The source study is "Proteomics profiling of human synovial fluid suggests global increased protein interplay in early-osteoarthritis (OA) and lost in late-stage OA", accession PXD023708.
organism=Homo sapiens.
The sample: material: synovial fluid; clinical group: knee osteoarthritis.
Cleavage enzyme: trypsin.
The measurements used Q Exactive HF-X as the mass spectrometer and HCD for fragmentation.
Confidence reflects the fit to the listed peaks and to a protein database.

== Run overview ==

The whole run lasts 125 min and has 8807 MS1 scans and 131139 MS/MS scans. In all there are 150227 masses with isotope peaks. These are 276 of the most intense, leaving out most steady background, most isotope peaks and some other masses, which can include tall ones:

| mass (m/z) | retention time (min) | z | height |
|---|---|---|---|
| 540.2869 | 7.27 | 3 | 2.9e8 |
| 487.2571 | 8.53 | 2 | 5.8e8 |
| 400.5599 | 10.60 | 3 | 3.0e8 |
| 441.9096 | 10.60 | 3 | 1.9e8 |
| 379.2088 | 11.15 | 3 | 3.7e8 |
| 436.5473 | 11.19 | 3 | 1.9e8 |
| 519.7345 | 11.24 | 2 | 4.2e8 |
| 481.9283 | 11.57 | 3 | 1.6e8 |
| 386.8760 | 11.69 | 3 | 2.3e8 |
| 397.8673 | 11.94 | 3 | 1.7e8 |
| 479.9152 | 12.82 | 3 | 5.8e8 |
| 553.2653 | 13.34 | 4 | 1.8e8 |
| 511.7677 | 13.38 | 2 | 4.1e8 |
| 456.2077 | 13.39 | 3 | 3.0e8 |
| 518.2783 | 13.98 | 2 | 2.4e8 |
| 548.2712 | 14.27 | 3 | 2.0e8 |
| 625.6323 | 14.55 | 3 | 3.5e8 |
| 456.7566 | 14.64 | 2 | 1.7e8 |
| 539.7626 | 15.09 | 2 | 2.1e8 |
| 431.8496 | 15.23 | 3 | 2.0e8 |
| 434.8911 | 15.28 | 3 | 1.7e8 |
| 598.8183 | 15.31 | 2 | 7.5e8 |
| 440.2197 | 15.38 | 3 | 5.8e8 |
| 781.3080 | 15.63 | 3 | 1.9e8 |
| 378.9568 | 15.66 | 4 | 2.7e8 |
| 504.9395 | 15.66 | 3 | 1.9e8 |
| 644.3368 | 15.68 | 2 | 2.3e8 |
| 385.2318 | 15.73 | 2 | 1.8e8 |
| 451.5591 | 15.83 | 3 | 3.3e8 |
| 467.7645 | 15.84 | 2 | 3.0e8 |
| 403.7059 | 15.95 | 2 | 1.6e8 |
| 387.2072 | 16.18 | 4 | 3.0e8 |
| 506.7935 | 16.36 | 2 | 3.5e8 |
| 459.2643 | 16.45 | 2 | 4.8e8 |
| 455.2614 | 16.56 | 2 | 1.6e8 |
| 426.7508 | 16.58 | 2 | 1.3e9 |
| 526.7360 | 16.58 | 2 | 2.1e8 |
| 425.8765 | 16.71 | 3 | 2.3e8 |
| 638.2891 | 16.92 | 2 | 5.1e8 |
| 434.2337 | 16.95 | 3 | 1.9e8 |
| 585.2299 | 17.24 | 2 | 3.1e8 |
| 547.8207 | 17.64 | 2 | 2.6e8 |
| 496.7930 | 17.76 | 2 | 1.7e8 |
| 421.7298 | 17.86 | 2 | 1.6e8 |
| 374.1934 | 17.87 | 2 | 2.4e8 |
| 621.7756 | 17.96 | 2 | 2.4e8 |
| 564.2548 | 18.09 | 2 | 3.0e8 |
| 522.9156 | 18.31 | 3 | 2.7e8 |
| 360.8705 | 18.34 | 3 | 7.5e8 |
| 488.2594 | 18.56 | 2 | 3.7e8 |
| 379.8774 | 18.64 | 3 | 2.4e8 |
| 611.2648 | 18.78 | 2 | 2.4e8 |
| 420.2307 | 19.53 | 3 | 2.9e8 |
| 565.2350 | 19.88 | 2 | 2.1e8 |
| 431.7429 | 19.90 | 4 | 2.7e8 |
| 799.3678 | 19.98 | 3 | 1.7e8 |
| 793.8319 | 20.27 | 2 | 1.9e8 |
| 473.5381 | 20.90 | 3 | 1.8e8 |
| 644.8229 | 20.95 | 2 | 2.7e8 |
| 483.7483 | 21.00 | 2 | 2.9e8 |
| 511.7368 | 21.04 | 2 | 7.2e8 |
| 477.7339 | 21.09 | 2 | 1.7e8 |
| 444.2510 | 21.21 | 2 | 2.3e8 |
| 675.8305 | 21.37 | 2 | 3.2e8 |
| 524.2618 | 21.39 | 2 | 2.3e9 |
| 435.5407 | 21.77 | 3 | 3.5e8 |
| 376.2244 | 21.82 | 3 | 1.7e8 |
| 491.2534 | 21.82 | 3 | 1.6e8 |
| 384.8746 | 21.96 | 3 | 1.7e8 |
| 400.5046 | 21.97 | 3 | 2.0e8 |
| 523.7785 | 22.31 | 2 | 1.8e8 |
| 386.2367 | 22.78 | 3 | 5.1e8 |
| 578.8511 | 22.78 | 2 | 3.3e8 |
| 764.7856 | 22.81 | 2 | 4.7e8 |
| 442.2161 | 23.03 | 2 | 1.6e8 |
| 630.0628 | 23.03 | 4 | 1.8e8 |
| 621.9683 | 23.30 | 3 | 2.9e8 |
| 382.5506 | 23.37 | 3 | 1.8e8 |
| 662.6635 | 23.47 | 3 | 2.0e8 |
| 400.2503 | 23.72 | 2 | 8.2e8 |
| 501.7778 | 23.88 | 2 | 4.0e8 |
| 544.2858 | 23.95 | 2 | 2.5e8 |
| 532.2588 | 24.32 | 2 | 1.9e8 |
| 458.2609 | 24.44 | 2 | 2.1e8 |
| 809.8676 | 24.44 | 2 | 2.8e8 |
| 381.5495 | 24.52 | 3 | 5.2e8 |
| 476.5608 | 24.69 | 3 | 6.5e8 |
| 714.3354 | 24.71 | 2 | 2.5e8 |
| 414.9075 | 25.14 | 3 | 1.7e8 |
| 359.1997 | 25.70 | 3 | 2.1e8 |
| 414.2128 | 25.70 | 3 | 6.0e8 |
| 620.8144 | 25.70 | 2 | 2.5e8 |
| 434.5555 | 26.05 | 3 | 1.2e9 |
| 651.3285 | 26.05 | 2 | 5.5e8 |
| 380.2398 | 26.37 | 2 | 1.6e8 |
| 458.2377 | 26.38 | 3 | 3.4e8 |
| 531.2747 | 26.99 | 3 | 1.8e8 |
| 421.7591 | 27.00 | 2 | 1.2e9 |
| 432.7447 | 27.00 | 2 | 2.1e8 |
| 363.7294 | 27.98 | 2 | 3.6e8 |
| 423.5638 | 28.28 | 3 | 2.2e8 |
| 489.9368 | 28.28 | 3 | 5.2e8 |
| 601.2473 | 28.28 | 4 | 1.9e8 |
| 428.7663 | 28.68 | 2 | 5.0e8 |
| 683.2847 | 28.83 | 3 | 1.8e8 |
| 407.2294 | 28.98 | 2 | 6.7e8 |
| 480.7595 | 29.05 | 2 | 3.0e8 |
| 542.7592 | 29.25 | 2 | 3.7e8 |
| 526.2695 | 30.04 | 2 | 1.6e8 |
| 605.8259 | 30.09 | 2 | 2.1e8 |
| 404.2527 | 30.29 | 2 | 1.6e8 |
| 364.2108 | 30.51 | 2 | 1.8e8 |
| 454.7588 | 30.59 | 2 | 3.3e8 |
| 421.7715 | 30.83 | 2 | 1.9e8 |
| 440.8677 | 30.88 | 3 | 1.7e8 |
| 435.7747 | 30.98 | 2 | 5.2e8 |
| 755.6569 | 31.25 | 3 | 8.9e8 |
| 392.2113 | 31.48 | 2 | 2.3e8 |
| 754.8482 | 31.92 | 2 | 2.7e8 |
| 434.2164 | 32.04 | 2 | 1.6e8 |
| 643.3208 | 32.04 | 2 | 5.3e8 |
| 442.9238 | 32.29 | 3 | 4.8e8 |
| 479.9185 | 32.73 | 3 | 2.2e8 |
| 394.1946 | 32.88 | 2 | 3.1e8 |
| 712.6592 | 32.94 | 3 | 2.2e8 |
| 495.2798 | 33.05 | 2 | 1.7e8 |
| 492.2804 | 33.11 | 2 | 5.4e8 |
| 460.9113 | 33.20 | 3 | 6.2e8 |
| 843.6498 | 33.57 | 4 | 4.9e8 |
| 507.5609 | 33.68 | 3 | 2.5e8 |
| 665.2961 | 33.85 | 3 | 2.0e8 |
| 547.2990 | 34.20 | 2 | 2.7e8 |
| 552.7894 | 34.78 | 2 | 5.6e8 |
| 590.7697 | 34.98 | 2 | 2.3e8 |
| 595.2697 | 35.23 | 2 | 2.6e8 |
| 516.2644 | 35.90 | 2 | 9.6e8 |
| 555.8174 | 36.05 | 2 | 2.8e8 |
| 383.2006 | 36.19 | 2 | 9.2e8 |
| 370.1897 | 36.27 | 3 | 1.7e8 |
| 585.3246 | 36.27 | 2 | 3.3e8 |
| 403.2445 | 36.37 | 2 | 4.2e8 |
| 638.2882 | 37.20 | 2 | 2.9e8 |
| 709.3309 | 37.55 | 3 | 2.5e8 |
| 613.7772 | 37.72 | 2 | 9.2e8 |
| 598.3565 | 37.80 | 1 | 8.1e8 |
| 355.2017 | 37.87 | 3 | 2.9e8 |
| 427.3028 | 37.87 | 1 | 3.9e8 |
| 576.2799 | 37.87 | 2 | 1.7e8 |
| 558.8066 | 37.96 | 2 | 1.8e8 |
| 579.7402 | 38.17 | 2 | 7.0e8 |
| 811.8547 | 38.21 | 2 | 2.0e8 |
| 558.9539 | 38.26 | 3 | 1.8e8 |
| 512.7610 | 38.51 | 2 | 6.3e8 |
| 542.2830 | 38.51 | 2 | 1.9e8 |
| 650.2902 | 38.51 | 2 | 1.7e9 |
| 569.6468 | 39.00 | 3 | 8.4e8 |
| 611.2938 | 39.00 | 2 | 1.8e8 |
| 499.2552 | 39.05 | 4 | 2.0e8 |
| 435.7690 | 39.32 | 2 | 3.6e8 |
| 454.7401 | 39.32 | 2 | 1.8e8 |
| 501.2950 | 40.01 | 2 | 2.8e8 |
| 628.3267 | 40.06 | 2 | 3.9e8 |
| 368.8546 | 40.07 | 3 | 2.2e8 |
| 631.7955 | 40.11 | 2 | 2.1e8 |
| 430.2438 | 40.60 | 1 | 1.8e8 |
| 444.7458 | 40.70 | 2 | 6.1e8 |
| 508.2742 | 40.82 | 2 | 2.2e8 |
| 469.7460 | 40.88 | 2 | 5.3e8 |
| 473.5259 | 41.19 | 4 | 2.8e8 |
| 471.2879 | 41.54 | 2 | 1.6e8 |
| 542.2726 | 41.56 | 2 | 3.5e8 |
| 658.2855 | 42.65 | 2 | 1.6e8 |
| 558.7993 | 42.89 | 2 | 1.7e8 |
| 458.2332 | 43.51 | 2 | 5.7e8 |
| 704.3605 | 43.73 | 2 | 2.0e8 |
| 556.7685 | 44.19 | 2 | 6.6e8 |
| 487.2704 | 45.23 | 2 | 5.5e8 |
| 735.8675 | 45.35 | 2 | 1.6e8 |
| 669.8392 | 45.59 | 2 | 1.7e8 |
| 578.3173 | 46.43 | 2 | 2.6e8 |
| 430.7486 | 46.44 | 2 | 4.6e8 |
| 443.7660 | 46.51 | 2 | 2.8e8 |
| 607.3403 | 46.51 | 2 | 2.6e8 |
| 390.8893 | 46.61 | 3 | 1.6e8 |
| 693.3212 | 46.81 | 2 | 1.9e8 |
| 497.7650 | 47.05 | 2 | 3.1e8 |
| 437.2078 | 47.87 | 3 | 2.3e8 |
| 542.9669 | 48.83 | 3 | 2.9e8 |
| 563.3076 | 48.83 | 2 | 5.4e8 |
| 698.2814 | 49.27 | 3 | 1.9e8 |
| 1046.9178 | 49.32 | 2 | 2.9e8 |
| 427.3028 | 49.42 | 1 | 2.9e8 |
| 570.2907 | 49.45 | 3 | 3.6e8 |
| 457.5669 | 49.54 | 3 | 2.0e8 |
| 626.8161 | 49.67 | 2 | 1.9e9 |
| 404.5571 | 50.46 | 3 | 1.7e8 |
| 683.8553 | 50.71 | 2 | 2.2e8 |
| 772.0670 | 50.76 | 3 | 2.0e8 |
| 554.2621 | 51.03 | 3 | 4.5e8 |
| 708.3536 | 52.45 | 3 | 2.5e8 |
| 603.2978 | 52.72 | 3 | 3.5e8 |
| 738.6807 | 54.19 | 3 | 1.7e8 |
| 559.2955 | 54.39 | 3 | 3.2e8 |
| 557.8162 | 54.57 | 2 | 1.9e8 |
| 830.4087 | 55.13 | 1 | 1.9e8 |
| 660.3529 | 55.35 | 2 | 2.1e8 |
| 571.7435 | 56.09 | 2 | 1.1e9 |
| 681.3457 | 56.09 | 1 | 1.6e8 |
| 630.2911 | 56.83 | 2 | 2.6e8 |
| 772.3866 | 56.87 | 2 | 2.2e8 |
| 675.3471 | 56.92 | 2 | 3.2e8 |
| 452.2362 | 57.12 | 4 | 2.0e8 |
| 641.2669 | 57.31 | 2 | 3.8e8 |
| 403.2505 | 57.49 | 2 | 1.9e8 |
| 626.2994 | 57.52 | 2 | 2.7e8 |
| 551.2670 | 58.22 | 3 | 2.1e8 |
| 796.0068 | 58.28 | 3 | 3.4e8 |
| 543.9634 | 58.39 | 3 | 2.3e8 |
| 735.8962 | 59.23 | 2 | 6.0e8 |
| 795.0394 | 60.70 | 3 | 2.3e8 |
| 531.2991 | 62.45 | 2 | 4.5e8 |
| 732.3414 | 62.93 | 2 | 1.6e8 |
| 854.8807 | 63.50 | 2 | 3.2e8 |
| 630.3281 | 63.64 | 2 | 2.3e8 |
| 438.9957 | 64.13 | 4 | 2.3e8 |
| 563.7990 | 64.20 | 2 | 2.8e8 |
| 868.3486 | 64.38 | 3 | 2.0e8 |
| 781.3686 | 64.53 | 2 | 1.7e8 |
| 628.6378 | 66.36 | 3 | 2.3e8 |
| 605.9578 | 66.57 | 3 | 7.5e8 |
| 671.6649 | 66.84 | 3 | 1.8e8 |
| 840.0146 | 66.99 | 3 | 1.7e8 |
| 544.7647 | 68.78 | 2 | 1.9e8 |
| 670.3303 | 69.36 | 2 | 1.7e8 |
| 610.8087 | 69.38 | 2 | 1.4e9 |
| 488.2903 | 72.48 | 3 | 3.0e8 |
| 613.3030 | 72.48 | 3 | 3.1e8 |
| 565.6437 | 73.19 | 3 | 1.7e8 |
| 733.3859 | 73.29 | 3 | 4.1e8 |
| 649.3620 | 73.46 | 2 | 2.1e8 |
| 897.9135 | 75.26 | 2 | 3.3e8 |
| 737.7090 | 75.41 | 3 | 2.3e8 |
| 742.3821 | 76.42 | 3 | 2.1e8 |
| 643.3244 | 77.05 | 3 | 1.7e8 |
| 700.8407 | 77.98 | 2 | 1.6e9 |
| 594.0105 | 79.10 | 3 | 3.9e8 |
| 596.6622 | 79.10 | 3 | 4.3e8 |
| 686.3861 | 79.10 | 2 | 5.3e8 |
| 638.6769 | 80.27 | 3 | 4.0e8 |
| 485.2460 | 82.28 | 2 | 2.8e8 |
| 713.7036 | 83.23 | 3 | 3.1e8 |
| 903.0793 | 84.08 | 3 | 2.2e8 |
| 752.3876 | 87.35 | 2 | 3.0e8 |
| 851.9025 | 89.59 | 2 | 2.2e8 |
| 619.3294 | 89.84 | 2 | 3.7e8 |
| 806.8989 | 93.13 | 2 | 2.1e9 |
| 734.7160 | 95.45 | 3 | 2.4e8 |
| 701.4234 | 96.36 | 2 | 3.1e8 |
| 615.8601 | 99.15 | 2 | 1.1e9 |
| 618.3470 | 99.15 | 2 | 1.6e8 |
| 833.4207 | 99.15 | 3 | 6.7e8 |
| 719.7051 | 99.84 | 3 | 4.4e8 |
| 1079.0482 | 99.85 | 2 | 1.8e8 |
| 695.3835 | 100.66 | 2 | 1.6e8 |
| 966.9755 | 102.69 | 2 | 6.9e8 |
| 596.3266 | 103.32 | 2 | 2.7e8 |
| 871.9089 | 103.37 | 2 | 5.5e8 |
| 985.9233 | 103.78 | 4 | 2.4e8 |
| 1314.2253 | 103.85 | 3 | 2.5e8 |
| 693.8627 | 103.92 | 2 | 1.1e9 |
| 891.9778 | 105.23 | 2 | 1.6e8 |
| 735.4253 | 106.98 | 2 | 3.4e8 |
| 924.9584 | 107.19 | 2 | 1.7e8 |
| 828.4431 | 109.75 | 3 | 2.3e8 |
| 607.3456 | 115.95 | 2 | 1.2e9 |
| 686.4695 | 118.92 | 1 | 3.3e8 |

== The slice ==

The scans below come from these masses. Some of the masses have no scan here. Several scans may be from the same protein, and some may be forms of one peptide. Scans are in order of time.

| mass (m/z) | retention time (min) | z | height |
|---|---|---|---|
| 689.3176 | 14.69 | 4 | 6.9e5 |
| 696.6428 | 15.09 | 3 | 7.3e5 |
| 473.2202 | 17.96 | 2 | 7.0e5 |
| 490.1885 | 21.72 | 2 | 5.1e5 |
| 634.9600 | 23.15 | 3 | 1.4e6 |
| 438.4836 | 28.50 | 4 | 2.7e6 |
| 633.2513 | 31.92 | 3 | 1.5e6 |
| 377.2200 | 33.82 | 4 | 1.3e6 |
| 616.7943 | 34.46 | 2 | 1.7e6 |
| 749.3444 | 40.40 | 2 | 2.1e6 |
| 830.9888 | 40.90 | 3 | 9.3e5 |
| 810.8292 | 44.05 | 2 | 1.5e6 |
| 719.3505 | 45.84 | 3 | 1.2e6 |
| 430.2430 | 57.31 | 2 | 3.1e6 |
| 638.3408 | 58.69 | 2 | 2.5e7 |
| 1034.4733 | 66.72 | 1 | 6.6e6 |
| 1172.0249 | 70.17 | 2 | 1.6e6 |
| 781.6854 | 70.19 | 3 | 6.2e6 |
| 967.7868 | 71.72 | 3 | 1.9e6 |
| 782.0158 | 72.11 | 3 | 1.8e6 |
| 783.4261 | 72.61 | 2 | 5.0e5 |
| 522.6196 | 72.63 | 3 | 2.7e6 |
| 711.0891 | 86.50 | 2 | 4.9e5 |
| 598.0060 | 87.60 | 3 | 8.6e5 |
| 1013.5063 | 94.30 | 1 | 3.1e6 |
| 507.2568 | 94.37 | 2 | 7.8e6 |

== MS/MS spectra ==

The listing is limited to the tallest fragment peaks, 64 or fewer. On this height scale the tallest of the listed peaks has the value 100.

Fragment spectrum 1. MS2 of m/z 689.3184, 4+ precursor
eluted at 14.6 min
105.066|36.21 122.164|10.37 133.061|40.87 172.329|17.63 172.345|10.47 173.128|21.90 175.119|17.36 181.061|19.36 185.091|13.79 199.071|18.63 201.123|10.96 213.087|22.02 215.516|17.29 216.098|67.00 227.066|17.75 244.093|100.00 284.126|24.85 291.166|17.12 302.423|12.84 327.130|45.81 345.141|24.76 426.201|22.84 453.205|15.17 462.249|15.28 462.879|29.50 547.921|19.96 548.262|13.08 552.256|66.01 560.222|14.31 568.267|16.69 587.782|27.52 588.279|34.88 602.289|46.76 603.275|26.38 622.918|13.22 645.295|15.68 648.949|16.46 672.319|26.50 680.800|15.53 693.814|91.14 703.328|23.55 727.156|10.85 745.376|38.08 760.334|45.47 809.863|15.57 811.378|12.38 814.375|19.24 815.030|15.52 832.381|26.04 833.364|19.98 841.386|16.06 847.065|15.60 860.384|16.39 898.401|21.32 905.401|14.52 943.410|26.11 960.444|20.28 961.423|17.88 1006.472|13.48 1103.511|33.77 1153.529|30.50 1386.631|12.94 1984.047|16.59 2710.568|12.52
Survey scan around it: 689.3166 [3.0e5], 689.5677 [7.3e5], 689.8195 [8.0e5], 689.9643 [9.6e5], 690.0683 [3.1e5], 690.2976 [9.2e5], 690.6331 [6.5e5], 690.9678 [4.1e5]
Matched peaks: 175.119 y1 | 745.376 y5 | 905.401 y6 | 453.205 y6++ | 1006.472 y7 | 1103.511 y8 | 552.256 y8++ | 587.782 y9++ | 645.295 y10++ | 1386.631 y11 | 693.814 y11++ | 462.879 y11+++ | 547.921 y14+++ | 847.065 y22+++ | 216.098 b2 | 199.071 b2-NH3 | 548.262 b10-H2O++ | 284.126 internal APD | 588.279 y9++ isotope
Shortlist:
* SQPPEKTEESPSAPDAPTC(cam)PK(cam)QC(cam)R, probability 40%

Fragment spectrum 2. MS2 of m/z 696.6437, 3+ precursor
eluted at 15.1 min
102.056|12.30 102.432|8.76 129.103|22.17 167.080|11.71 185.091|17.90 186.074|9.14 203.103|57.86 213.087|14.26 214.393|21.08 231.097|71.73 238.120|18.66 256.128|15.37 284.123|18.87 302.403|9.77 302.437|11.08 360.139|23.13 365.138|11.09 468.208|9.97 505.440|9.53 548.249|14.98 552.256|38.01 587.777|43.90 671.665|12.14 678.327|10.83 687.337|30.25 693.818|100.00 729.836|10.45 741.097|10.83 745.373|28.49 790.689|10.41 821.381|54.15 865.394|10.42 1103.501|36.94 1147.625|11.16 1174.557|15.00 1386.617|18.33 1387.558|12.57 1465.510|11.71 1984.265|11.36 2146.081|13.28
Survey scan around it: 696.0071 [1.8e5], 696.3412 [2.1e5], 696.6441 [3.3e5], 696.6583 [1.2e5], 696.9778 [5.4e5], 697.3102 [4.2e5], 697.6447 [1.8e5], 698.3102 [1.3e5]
Matched peaks: 745.373 y5 | 1103.501 y8 | 552.256 y8++ | 1174.557 y9 | 587.777 y9++ | 1386.617 y11 | 693.818 y11++ | 821.381 y14++ | 231.097 b2 | 360.139 b3 | 213.087 b2-H2O | 203.103 a2 | 167.080 internal SP-H2O | 185.091 internal SP | 238.120 internal PSA-H2O | 256.128 internal PSA | 284.123 internal APD | 468.208 internal PSAPD | 102.056 immonium E
Shortlist:
* TEESPSAPDAPTC(cam)PK(cam)QC(cam)R, probability 35%

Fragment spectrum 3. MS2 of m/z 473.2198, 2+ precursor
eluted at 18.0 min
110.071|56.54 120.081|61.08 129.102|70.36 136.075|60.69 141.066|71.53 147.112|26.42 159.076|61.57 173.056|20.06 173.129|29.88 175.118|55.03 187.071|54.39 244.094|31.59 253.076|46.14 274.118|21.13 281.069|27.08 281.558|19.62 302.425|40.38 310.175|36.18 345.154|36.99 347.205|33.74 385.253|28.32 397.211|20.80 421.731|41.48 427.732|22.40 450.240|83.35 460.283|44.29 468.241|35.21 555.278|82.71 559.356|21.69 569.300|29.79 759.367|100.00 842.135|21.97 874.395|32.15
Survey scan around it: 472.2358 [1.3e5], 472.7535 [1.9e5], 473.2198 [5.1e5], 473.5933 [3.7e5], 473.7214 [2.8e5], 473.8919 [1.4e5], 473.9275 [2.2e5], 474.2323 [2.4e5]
Matched peaks: 147.112 y1 | 310.175 y2 | 397.211 y3 | 468.241 y4 | 555.278 y5 | 759.367 y7 | 874.395 y8 | 187.071 b2 | 244.094 b3 | 129.102 y1-H2O | 450.240 y4-H2O | 159.076 a2 | 173.056 internal DG | 120.081 immonium F | 136.075 immonium Y
Shortlist:
* ADGFSASYK, probability 99%

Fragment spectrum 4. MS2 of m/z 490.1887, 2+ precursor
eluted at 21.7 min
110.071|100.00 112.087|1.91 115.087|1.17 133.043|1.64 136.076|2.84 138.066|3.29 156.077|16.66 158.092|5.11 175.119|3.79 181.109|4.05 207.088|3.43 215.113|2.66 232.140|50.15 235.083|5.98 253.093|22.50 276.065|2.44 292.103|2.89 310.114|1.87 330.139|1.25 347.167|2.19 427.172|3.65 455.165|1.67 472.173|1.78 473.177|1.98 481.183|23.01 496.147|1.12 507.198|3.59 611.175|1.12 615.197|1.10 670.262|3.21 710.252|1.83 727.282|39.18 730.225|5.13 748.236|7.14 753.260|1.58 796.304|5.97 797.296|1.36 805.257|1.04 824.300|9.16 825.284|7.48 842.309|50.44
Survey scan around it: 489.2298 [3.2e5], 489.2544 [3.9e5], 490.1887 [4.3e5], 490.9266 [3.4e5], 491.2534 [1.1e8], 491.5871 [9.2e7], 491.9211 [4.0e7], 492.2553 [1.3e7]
Matched peaks: 175.119 y1 | 232.140 y2 | 347.167 y3 | 276.065 b2 | 748.236 b6 | 805.257 b7 | 158.092 y1-NH3 | 215.113 y2-NH3 | 330.139 y3-NH3 | 615.197 b5-H2O | 730.225 b6-H2O | 481.183 parent-H2O++ | 310.114 internal HGD | 473.177 internal YHGD | 110.071 immonium H | 112.087 immonium R-NH3 | 133.043 immonium C(cam) | 136.076 immonium Y
Shortlist:
* DC(cam)YHGDGR, probability 95%

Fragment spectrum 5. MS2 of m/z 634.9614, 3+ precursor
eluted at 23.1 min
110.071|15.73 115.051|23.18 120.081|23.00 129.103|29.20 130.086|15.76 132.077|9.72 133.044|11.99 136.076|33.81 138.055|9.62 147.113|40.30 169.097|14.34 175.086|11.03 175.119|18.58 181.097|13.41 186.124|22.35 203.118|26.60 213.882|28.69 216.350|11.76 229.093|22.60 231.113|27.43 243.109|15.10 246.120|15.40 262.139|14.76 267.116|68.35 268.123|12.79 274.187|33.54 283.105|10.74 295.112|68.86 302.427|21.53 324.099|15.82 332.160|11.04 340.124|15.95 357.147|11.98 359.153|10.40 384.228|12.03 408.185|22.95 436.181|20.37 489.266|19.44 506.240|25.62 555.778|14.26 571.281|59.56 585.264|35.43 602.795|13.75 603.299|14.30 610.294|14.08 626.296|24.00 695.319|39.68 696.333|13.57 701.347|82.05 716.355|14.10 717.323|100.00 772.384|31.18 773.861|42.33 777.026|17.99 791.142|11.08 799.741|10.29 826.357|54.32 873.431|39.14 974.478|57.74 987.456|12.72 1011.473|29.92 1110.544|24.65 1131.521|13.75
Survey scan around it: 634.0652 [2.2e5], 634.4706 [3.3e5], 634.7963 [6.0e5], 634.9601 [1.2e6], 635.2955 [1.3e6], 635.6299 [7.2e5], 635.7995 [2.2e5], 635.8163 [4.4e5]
Matched peaks: 147.113 y1 | 695.319 y7 | 826.357 y8 | 1011.473 y9 | 506.240 y9++ | 1110.544 y10 | 555.778 y10++ | 717.323 y12++ | 773.861 y13++ | 115.051 b2 | 229.093 b3 | 357.147 b4 | 129.103 y1-H2O | 130.086 y1-NH3 | 340.124 b4-NH3 | 133.044 immonium C(cam) | 136.076 immonium Y
Shortlist:
* GGNQLYC(cam)VK(cam)MGSSTSEK, probability 75%

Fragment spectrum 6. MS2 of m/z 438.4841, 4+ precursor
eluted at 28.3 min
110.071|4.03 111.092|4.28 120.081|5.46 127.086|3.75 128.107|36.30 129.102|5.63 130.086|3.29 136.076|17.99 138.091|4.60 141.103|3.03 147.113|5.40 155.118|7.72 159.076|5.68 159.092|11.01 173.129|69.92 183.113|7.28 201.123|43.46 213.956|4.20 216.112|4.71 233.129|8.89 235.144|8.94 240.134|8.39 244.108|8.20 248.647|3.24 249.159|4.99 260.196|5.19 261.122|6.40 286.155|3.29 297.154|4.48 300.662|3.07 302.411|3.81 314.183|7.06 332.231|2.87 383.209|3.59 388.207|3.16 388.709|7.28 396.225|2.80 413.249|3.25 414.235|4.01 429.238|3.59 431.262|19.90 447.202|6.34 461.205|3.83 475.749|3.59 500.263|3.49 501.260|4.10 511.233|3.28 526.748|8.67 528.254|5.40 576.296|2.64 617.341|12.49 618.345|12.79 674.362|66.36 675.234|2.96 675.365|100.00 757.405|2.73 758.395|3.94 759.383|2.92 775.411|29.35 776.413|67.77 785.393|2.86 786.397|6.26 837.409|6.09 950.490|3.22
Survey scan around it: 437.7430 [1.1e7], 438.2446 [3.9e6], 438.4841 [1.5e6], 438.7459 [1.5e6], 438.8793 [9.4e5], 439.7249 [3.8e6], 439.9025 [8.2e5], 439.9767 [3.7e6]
Matched peaks: none made
Shortlist: unassigned

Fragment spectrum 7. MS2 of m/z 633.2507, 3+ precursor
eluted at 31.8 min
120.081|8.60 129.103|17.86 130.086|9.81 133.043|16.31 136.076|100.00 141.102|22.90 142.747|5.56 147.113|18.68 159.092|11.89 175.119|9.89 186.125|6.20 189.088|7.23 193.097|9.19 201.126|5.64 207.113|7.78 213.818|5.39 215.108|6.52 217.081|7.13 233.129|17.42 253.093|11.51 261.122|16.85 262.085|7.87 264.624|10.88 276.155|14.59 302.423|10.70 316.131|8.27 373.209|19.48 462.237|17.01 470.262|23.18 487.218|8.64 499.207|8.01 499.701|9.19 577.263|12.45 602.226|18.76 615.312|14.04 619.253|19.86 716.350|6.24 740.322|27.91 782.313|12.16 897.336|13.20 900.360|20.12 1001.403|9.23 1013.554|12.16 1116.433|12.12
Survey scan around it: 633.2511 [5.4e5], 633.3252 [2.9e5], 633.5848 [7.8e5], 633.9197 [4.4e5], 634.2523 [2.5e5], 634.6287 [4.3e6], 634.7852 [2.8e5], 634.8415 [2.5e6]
Matched peaks: 147.113 y1 | 276.155 y2 | 462.237 y3 | 577.263 y4 | 740.322 y5 | 900.360 y6 | 1001.403 y7 | 1116.433 y8 | 186.125 b1 | 619.253 b5 | 782.313 b6 | 897.336 b7 | 499.701 b8++ | 129.103 y1-H2O | 130.086 y1-NH3 | 602.226 b5-NH3 | 189.088 internal ES-CO | 217.081 internal ES | 262.085 internal TC(cam) | 316.131 internal WE | 133.043 immonium C(cam) | 136.076 immonium Y | 159.092 immonium W
Shortlist:
* (cam)-KESC(cam)GYDTC(cam)YDWEK, probability 45%
* K(cam)ESC(cam)GYDTC(cam)YDWEK, probability 40%

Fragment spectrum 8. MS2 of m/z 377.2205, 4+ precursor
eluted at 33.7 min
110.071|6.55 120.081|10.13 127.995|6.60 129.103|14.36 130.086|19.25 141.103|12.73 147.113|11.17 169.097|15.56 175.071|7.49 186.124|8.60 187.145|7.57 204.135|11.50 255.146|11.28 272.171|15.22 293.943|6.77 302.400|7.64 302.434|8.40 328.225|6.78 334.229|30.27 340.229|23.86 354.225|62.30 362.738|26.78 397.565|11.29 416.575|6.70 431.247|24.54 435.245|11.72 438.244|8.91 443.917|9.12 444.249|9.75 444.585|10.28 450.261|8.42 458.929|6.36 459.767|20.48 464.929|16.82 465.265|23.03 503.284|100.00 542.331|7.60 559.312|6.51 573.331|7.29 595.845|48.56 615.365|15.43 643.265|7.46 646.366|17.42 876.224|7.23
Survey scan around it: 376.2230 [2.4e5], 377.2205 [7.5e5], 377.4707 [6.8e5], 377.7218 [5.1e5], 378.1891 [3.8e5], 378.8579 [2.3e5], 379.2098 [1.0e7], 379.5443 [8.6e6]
Matched peaks: 272.171 y2 | 186.124 y3++ | 615.365 y5 | 459.767 y7++ | 503.284 y8++ | 595.845 y9++ | 397.565 y9+++ | 646.366 y10++ | 431.247 y10+++ | 464.929 y11+++ | 444.585 b11+++ | 255.146 y2-NH3 | 559.312 b9-H2O++ | 187.145 a2 | 120.081 immonium F | 465.265 y11+++ isotope
Shortlist:
* LTTK(cam)SFRPFVPR, probability 90%

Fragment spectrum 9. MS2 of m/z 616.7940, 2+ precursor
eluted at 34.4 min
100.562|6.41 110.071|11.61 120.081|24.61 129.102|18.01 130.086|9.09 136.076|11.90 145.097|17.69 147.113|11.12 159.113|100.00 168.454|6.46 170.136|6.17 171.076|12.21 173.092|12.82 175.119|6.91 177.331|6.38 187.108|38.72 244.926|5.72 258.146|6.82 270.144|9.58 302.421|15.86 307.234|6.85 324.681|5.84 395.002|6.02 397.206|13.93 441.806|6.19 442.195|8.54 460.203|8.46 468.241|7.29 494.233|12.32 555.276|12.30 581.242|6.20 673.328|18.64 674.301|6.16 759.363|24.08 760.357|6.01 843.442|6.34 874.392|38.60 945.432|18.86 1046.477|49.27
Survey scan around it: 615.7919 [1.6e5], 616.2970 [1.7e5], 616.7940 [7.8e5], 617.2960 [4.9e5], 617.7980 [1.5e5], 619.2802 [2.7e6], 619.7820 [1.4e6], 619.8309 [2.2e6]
Relative to scan 3, this peptide measures about 287.15 Da heavier. The peaks in common include that scan's y1, y3, y4, y5, y7 and y8.
Matched peaks: 147.113 y1 | 397.206 y3 | 468.241 y4 | 555.276 y5 | 759.363 y7 | 874.392 y8 | 945.432 y9 | 1046.477 y10 | 187.108 b2 | 129.102 y1-H2O | 130.086 y1-NH3 | 270.144 b3-H2O | 159.113 a2 | 145.097 internal TA-CO | 173.092 internal TA | 120.081 immonium F | 136.076 immonium Y
Shortlist:
* SVTADGFSASYK, probability 99%

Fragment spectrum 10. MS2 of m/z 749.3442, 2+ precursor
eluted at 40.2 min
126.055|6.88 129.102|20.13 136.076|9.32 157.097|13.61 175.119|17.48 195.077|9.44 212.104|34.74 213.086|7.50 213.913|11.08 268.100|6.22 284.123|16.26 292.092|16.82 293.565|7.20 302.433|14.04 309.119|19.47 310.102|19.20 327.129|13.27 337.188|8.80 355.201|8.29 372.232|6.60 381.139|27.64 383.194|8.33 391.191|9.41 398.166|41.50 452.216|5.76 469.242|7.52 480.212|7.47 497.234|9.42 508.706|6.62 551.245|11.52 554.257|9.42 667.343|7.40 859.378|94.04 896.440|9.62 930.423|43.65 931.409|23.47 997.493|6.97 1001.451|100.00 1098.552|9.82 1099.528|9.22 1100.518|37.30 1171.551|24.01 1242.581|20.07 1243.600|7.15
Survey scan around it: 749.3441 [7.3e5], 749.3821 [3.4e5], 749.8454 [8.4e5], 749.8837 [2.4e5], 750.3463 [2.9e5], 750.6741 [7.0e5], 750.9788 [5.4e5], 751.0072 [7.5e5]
Matched peaks: 175.119 y1 | 859.378 y6 | 930.423 y7 | 1001.451 y8 | 1100.518 y9 | 1171.551 y10 | 212.104 b2 | 327.129 b3 | 398.166 b4 | 497.234 b5 | 195.077 b2-NH3 | 309.119 b3-H2O | 310.102 b3-NH3 | 381.139 b4-NH3 | 480.212 b5-NH3 | 551.245 b6-NH3 | 469.242 a5 | 213.086 internal PD | 284.123 internal PDA | 383.194 internal PDAV | 136.076 immonium Y
Shortlist:
* NPDAVAAPYC(cam)YTR, probability 99%

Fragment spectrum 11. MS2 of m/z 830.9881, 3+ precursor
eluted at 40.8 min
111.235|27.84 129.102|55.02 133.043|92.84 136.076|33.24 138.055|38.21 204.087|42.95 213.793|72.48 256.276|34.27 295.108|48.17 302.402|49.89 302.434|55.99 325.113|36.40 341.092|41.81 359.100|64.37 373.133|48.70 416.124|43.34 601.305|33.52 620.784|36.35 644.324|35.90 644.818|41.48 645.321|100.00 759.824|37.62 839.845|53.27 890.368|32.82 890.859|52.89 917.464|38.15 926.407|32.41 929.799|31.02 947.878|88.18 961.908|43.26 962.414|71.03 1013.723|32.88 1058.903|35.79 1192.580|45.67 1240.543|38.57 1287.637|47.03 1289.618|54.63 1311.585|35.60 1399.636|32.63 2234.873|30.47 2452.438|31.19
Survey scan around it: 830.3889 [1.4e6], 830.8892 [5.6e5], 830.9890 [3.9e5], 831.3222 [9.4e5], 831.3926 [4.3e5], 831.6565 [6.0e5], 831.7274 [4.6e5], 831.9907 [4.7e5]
Matched peaks: 1240.543 y10 | 620.784 y10++ | 759.824 y12++ | 839.845 y13++ | 890.368 y14++ | 947.878 y15++ | 129.102 y1-H2O | 359.100 b3-H2O | 416.124 b4-H2O | 133.043 immonium C(cam) | 136.076 immonium Y
Shortlist:
* ESC(cam)GYDTC(cam)YDWEK(cam)C(cam)SASTSK, probability 35%

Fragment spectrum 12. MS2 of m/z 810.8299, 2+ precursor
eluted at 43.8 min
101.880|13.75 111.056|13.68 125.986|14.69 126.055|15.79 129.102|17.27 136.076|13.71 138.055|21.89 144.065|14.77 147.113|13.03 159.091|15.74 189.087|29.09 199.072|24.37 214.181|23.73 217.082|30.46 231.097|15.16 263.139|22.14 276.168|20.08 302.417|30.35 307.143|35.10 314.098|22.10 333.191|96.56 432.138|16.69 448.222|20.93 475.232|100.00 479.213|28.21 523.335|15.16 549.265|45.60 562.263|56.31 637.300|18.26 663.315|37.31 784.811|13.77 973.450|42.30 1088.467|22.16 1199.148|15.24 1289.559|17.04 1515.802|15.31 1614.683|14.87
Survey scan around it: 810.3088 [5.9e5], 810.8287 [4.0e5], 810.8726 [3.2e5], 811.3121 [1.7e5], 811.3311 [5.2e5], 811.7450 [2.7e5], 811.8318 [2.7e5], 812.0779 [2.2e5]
Matched peaks: 147.113 y1 | 307.143 y2 | 475.232 y4 | 562.263 y5 | 663.315 y6 | 973.450 y8 | 1088.467 y9 | 1289.559 y11 | 217.082 b2 | 129.102 y1-H2O | 199.072 b2-H2O | 314.098 b3-H2O | 189.087 a2 | 432.138 internal DSND | 136.076 immonium Y
Shortlist:
* DTDSNDYFTSPAC(cam)K, probability 99%

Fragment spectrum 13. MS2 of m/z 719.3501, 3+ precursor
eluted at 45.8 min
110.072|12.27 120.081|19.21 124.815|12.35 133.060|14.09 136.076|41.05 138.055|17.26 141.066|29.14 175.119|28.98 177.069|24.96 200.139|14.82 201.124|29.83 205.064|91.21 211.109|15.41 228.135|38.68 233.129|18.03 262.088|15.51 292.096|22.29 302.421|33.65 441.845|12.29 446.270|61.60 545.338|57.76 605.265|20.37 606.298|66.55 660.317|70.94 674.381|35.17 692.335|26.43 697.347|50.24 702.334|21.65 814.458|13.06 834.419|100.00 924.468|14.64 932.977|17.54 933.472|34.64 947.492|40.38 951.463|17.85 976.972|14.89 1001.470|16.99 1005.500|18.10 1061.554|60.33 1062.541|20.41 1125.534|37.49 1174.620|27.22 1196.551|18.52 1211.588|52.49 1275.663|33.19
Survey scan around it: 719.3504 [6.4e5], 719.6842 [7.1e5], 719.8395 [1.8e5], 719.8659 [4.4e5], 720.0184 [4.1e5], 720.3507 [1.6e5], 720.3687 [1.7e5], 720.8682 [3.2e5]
Matched peaks: 175.119 y1 | 446.270 y4 | 545.338 y5 | 674.381 y6 | 834.419 y7 | 947.492 y8 | 1061.554 y9 | 1174.620 y10 | 1275.663 y11 | 932.977 y16++ | 205.064 b2 | 292.096 b3 | 605.265 b11++ | 924.468 y16-NH3++ | 141.066 b2-CH4SO | 177.069 a2 | 200.139 internal LN-CO | 228.135 internal LN | 933.472 y16++ isotope
Shortlist:
* M(ox)GSSTSEK(cam)TLNIC(cam)EVGTIR, probability 65%
* M(ox)GSSTSE(cam)KTLNIC(cam)EVGTIR, probability 5%

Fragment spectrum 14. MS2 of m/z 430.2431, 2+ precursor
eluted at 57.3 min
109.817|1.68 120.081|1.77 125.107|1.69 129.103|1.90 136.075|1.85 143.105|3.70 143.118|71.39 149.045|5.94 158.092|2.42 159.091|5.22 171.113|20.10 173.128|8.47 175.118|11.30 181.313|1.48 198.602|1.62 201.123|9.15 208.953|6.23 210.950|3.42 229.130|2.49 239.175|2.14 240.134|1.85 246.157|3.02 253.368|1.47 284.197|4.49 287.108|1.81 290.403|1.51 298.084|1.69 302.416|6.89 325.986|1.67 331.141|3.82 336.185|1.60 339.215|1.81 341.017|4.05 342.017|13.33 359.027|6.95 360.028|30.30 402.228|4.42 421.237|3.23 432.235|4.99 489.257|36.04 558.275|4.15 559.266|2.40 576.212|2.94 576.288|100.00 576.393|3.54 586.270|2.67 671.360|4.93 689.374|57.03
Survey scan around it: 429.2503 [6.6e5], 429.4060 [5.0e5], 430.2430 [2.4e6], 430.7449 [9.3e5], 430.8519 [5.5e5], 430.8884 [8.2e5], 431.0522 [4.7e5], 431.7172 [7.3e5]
Matched peaks: 175.118 y1 | 246.157 y2 | 432.235 y3 | 489.257 y4 | 576.288 y5 | 689.374 y6 | 171.113 b2 | 284.197 b3 | 158.092 y1-NH3 | 229.130 y2-NH3 | 558.275 y5-H2O | 559.266 y5-NH3 | 671.360 y6-H2O | 336.185 y6-H2O++ | 143.118 a2 | 421.237 parent-H2O++ | 173.128 internal LS-CO | 201.123 internal LS | 331.141 internal SGW | 159.091 immonium W
Shortlist:
* GLLSGWAR, probability 99%

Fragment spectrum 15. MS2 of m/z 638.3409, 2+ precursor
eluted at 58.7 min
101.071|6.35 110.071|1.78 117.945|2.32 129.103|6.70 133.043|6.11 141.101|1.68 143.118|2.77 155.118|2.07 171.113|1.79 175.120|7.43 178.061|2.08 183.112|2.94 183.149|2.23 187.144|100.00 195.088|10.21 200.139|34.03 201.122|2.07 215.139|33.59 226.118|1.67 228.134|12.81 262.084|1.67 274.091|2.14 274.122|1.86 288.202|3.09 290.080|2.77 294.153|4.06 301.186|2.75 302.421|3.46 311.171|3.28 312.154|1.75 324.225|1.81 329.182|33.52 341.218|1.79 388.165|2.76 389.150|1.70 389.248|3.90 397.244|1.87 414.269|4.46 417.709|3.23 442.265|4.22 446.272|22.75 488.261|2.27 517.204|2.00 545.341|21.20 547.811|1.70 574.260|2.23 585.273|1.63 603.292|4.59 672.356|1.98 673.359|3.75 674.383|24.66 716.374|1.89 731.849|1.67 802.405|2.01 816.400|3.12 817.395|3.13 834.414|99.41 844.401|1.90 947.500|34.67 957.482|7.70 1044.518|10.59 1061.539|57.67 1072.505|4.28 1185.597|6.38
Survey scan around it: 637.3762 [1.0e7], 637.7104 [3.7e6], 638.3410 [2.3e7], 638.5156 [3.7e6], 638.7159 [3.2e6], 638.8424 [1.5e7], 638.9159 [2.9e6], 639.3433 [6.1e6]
Matched peaks: 175.120 y1 | 288.202 y2 | 389.248 y3 | 446.272 y4 | 545.341 y5 | 674.383 y6 | 834.414 y7 | 417.709 y7++ | 947.500 y8 | 1061.539 y9 | 215.139 b2 | 329.182 b3 | 442.265 b4 | 816.400 y7-H2O | 817.395 y7-NH3 | 1044.518 y9-NH3 | 311.171 b3-H2O | 312.154 b3-NH3 | 585.273 b5-NH3 | 187.144 a2 | 301.186 a3 | 414.269 a4 | 200.139 internal LN-CO | 228.134 internal LN | 262.084 internal C(cam)E-CO | 274.122 internal IC(cam) | 290.080 internal C(cam)E | 341.218 internal LNI | 388.165 internal NIC(cam) | 389.150 internal C(cam)EV | 517.204 internal NIC(cam)E | 133.043 immonium C(cam)
Shortlist:
* TLNIC(cam)EVGTIR, probability 99%

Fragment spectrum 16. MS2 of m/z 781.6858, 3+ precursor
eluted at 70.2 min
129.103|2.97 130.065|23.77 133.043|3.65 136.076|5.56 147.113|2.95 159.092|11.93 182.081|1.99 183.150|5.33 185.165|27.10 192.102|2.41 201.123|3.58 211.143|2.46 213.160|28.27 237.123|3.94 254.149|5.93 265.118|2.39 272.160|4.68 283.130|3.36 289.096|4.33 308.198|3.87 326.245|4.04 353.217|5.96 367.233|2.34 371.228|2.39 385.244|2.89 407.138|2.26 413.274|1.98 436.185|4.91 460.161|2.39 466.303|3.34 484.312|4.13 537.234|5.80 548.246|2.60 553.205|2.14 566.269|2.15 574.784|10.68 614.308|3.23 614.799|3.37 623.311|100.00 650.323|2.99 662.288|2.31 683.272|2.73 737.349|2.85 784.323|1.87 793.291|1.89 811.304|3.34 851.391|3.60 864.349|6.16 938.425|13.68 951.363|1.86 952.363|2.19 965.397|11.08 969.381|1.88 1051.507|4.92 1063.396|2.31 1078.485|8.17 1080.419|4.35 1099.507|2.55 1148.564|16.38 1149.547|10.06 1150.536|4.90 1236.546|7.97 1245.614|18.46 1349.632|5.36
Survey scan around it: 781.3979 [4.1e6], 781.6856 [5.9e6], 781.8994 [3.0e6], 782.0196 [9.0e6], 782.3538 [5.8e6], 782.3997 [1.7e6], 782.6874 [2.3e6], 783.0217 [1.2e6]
Matched peaks: 147.113 y1 | 436.185 y3 | 537.234 y4 | 650.323 y5 | 737.349 y6 | 851.391 y7 | 938.425 y8 | 1051.507 y9 | 1148.564 y10 | 574.784 y10++ | 1245.614 y11 | 623.311 y11++ | 265.118 b2 | 553.205 b4 | 811.304 b7 | 129.103 y1-H2O | 566.269 y10-NH3++ | 614.308 y11-H2O++ | 614.799 y11-NH3++ | 407.138 b3-H2O | 793.291 b7-H2O | 1080.419 b9-H2O | 237.123 a2 | 183.150 internal PI-CO | 201.123 internal IS | 211.143 internal PI | 289.096 internal C(cam)Q | 308.198 internal PPI | 460.161 internal C(cam)QGN | 133.043 immonium C(cam) | 136.076 immonium Y | 159.092 immonium W
Shortlist:
* YTC(cam)QGNSWTPPISNSLTC(cam)EK, probability 99%

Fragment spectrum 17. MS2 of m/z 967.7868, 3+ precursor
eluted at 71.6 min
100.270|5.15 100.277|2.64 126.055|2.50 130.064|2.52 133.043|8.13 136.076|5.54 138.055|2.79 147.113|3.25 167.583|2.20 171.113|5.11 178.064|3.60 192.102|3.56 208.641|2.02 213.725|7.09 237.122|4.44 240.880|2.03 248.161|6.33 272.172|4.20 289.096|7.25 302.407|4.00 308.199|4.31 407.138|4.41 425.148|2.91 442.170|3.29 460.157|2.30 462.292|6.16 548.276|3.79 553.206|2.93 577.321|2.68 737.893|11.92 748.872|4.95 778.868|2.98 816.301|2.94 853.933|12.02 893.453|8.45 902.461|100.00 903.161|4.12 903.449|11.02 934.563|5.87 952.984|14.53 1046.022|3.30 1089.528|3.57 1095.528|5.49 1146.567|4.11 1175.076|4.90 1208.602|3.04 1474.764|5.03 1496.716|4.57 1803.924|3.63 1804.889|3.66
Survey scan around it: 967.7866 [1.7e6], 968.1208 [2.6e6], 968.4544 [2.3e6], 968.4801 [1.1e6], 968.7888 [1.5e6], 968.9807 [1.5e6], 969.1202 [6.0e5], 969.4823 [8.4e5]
Relative to scan 16, this peptide measures about 558.30 Da heavier. Shared peaks include that scan's b4 and y1. Shifted by that mass, divided by the ion's charge: scan 16's y4 to 1095.528 (y9 here), y5 to 1208.602 (y10 here), y8 to 1496.716 (y13 here), y10++ to 853.933 (y15++ here), y11 to 1803.924 (y16 here).
Matched peaks: 147.113 y1 | 248.161 y2 | 462.292 y4 | 577.321 y5 | 1095.528 y9 | 548.276 y9++ | 1208.602 y10 | 1496.716 y13 | 748.872 y13++ | 853.933 y15++ | 1803.924 y16 | 902.461 y16++ | 952.984 y17++ | 1046.022 y18++ | 1089.528 y19++ | 1146.567 y20++ | 1175.076 y21++ | 425.148 b3 | 553.206 b4 | 893.453 y16-H2O++ | 407.138 b3-H2O | 237.122 a2 | 289.096 internal C(cam)Q | 308.199 internal PPI | 460.157 internal C(cam)QGN | 133.043 immonium C(cam) | 136.076 immonium Y
Shortlist:
* YTC(cam)QGNSWTPPISNSLTC(cam)EKDTLTK, probability 99%

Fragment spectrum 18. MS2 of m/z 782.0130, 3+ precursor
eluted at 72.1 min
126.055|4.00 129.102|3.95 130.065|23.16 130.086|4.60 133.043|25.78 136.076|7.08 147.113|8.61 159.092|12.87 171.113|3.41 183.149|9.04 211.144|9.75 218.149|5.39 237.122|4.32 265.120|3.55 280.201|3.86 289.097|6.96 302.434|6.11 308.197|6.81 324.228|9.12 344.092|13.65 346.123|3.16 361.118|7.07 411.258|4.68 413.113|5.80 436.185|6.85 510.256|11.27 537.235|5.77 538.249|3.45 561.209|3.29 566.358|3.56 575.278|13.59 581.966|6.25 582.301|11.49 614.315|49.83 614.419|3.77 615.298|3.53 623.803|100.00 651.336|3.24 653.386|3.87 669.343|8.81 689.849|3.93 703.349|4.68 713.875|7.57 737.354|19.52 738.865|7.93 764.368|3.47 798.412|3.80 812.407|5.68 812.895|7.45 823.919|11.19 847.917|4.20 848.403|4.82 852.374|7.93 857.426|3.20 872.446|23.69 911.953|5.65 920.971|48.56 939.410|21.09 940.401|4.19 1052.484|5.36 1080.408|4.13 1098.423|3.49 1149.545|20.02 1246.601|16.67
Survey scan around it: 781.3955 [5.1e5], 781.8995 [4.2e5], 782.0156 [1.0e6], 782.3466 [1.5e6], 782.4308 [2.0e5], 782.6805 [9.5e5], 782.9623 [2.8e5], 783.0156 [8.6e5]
Compared with scan 16, this peptide measures about 0.98 Da heavier. Shared peaks include scan 16's b2, y1, y3, y4 and y6. Shifted by that mass, divided by the ion's charge: that scan's y7 to 852.374, y8 to 939.410, y9 to 1052.484, y10 to 1149.545, y10++ to 575.278.
Matched peaks: 147.113 y1 | 436.185 y3 | 537.235 y4 | 737.354 y6 | 852.374 y7 | 939.410 y8 | 1052.484 y9 | 1149.545 y10 | 575.278 y10++ | 1246.601 y11 | 623.803 y11++ | 265.120 b2 | 1098.423 b9 | 129.102 y1-H2O | 130.086 y1-NH3 | 615.298 y11-NH3++ | 1080.408 b9-H2O | 237.122 a2 | 308.197 internal PPI | 510.256 internal PPISN(deam) | 133.043 immonium C(cam) | 136.076 immonium Y | 159.092 immonium W
Shortlist:
* YTC(cam)QGNSWTPPISN(deam)SLTC(cam)EK, probability 99%

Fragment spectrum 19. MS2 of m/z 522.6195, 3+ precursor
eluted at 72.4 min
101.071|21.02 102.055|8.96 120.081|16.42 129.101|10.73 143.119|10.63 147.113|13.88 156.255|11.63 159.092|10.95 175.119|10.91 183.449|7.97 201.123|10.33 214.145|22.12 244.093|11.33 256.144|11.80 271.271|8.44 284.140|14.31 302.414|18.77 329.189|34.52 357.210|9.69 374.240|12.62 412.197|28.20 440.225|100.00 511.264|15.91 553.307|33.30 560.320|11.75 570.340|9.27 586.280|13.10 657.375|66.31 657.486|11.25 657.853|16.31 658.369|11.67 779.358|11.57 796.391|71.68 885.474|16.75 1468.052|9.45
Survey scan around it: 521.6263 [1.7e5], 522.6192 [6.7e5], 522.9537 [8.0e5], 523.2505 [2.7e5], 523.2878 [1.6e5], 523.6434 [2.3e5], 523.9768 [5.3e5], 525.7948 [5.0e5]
Matched peaks: 147.113 y1 | 374.240 y3 | 560.320 y4 | 657.375 y5 | 329.189 y5++ | 885.474 y7 | 440.225 b4 | 553.307 b5 | 796.391 b7 | 129.101 y1-H2O | 357.210 y3-NH3 | 779.358 b7-NH3 | 244.093 internal QD | 256.144 internal PW-CO | 284.140 internal PW | 412.197 internal PWQ | 511.264 internal PWQV | 101.071 immonium Q | 159.092 immonium W
Shortlist:
* RAPDLQDLPWQVK, probability 99%

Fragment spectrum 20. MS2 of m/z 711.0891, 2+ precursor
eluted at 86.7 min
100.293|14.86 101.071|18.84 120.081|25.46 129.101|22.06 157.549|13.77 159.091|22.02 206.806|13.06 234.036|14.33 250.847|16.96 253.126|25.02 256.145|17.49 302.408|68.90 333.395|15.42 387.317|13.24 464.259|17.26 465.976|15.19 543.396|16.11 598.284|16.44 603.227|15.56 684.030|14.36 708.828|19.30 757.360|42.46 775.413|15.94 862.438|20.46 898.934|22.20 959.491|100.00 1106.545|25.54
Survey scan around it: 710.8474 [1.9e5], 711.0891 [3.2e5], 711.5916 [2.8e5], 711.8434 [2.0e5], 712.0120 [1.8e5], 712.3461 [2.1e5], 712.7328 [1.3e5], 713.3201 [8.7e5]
Matched peaks: none made
Shortlist: unidentified

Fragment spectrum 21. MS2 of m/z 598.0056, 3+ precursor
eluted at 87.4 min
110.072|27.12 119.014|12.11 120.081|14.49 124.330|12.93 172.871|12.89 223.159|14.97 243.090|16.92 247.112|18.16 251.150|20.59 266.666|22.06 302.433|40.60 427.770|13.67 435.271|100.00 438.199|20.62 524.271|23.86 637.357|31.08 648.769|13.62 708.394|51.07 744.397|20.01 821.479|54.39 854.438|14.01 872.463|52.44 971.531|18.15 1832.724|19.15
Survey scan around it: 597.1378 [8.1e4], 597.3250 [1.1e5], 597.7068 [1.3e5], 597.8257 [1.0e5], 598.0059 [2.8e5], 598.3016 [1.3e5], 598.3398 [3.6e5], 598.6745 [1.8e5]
Matched peaks: 524.271 y4 | 637.357 y5 | 708.394 y6 | 821.479 y7 | 251.150 b2 | 435.271 b4 | 266.666 b5++ | 744.397 b7 | 872.463 b8 | 971.531 b9 | 223.159 a2 | 438.199 internal PPDQ | 110.072 immonium H | 120.081 immonium F
Shortlist:
* HIIAPPDQVIALTFEK, probability 99%

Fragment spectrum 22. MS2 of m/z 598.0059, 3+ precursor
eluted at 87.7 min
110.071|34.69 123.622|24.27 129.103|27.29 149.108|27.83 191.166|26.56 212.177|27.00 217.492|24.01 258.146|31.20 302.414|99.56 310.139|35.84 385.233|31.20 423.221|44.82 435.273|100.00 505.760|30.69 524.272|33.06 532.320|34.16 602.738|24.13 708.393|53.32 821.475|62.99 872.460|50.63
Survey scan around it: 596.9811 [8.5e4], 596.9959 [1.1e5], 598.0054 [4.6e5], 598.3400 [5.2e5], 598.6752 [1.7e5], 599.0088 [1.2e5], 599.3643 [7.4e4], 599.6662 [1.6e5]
Same precursor as scan 21 and at about the same time. Shared peaks include scan 21's b4, b8, y4, y6 and y7.
Matched peaks: 423.221 y3 | 524.272 y4 | 708.393 y6 | 821.475 y7 | 435.273 b4 | 532.320 b5 | 872.460 b8 | 129.103 y1-H2O | 258.146 y2-H2O | 310.139 internal PPD | 110.071 immonium H
Shortlist:
* HIIAPPDQVIALTFEK, probability 90%

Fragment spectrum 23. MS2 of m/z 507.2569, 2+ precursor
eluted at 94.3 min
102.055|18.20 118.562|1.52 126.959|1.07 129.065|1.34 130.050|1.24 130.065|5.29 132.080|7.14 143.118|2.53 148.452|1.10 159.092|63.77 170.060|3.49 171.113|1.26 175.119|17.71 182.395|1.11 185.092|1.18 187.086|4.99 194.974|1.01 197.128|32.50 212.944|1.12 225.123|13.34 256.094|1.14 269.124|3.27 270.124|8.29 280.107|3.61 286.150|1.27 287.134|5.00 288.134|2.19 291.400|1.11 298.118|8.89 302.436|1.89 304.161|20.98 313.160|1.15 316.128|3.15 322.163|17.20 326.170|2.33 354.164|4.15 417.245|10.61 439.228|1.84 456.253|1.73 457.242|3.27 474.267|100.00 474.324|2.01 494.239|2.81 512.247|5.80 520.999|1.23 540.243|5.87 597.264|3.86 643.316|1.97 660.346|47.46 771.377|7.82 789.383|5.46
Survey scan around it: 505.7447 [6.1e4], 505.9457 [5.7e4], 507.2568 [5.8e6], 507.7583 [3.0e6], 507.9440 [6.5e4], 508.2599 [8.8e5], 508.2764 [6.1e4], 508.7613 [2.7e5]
Matched peaks: 175.119 y1 | 304.161 y2 | 417.245 y3 | 474.267 y4 | 660.346 y5 | 789.383 y6 | 225.123 b2 | 354.164 b3 | 540.243 b4 | 597.264 b5 | 286.150 y2-H2O | 287.134 y2-NH3 | 456.253 y4-H2O | 457.242 y4-NH3 | 643.316 y5-NH3 | 322.163 y5-NH3++ | 771.377 y6-H2O | 197.128 a2 | 326.170 a3 | 512.247 a4 | 143.118 internal GL-CO | 171.113 internal GL | 288.134 internal EW-CO | 298.118 internal EW-H2O | 316.128 internal EW | 102.055 immonium E | 159.092 immonium W
Shortlist:
* (pyro)-QLEWGLER, probability 99%

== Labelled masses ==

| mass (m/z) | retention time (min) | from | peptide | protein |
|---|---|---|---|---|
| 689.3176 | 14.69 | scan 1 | SQPPEKTEESPSAPDAPTC(cam)PK(cam)QC(cam)R (only a guess) | PCOLCE, if the peptide is right |
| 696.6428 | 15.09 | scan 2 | TEESPSAPDAPTC(cam)PK(cam)QC(cam)R (only a guess) | PCOLCE, if the peptide is right |
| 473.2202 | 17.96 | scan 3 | ADGFSASYK | PCOLCE |
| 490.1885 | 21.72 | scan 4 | DC(cam)YHGDGR | LPA |
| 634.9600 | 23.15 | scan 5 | GGNQLYC(cam)VK(cam)MGSSTSEK (uncertain) | C6, if the peptide is right |
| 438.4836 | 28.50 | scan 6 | no label | - |
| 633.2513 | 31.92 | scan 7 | (cam)-KESC(cam)GYDTC(cam)YDWEK (site uncertain) | C6 |
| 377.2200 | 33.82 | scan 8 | LTTK(cam)SFRPFVPR | LBP |
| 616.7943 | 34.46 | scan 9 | SVTADGFSASYK | PCOLCE |
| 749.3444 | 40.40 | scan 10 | NPDAVAAPYC(cam)YTR | LPA |
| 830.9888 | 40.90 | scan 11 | ESC(cam)GYDTC(cam)YDWEK(cam)C(cam)SASTSK (only a guess) | C6, if the peptide is right |
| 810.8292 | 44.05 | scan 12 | DTDSNDYFTSPAC(cam)K | C6 |
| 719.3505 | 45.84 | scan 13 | M(ox)GSSTSEK(cam)TLNIC(cam)EVGTIR (uncertain) | C6, if the peptide is right |
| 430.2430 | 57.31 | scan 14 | GLLSGWAR | PROZ |
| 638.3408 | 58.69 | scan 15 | TLNIC(cam)EVGTIR | C6 |
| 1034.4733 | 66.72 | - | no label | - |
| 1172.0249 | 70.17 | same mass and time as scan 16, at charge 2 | YTC(cam)QGNSWTPPISNSLTC(cam)EK | C6 |
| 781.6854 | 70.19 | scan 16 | YTC(cam)QGNSWTPPISNSLTC(cam)EK | C6 |
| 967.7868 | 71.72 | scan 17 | YTC(cam)QGNSWTPPISNSLTC(cam)EKDTLTK | C6 |
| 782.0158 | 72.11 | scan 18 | YTC(cam)QGNSWTPPISN(deam)SLTC(cam)EK | C6 |
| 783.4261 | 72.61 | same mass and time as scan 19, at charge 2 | RAPDLQDLPWQVK | PROZ |
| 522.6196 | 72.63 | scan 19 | RAPDLQDLPWQVK | PROZ |
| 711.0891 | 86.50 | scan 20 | no label | - |
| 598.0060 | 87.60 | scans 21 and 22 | HIIAPPDQVIALTFEK | PCOLCE |
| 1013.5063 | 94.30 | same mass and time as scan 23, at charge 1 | (pyro)-QLEWGLER | C6 |
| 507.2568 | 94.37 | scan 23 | (pyro)-QLEWGLER | C6 |

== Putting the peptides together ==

- Scans 3, 9, 21 and 22: 3 peptides of Procollagen C-endopeptidase enhancer 1 (PCOLCE, Q15113). These scans cover residues 189-204 and 260-271 of its 449 residues. Scans 1 and 2 may belong here too.
- Scans 4 and 10: 2 peptides of Apolipoprotein(a) (LPA, P08519). These scans cover residues 79-91 and 1501-1508 of its 2040 residues.
- Scans 7, 12, 15, 16, 17, 18 and 23: 6 peptides of Complement component C6 (C6, P13671). These scans cover residues 744-768, 804-817, 842-849, 859-872 and 908-918 of its 934 residues. Scans 5, 11 and 13 may belong here too.
- Scans 14 and 19: 2 peptides of Vitamin K-dependent protein Z (PROZ, P22891). These scans cover residues 181-193 and 298-305 of its 400 residues.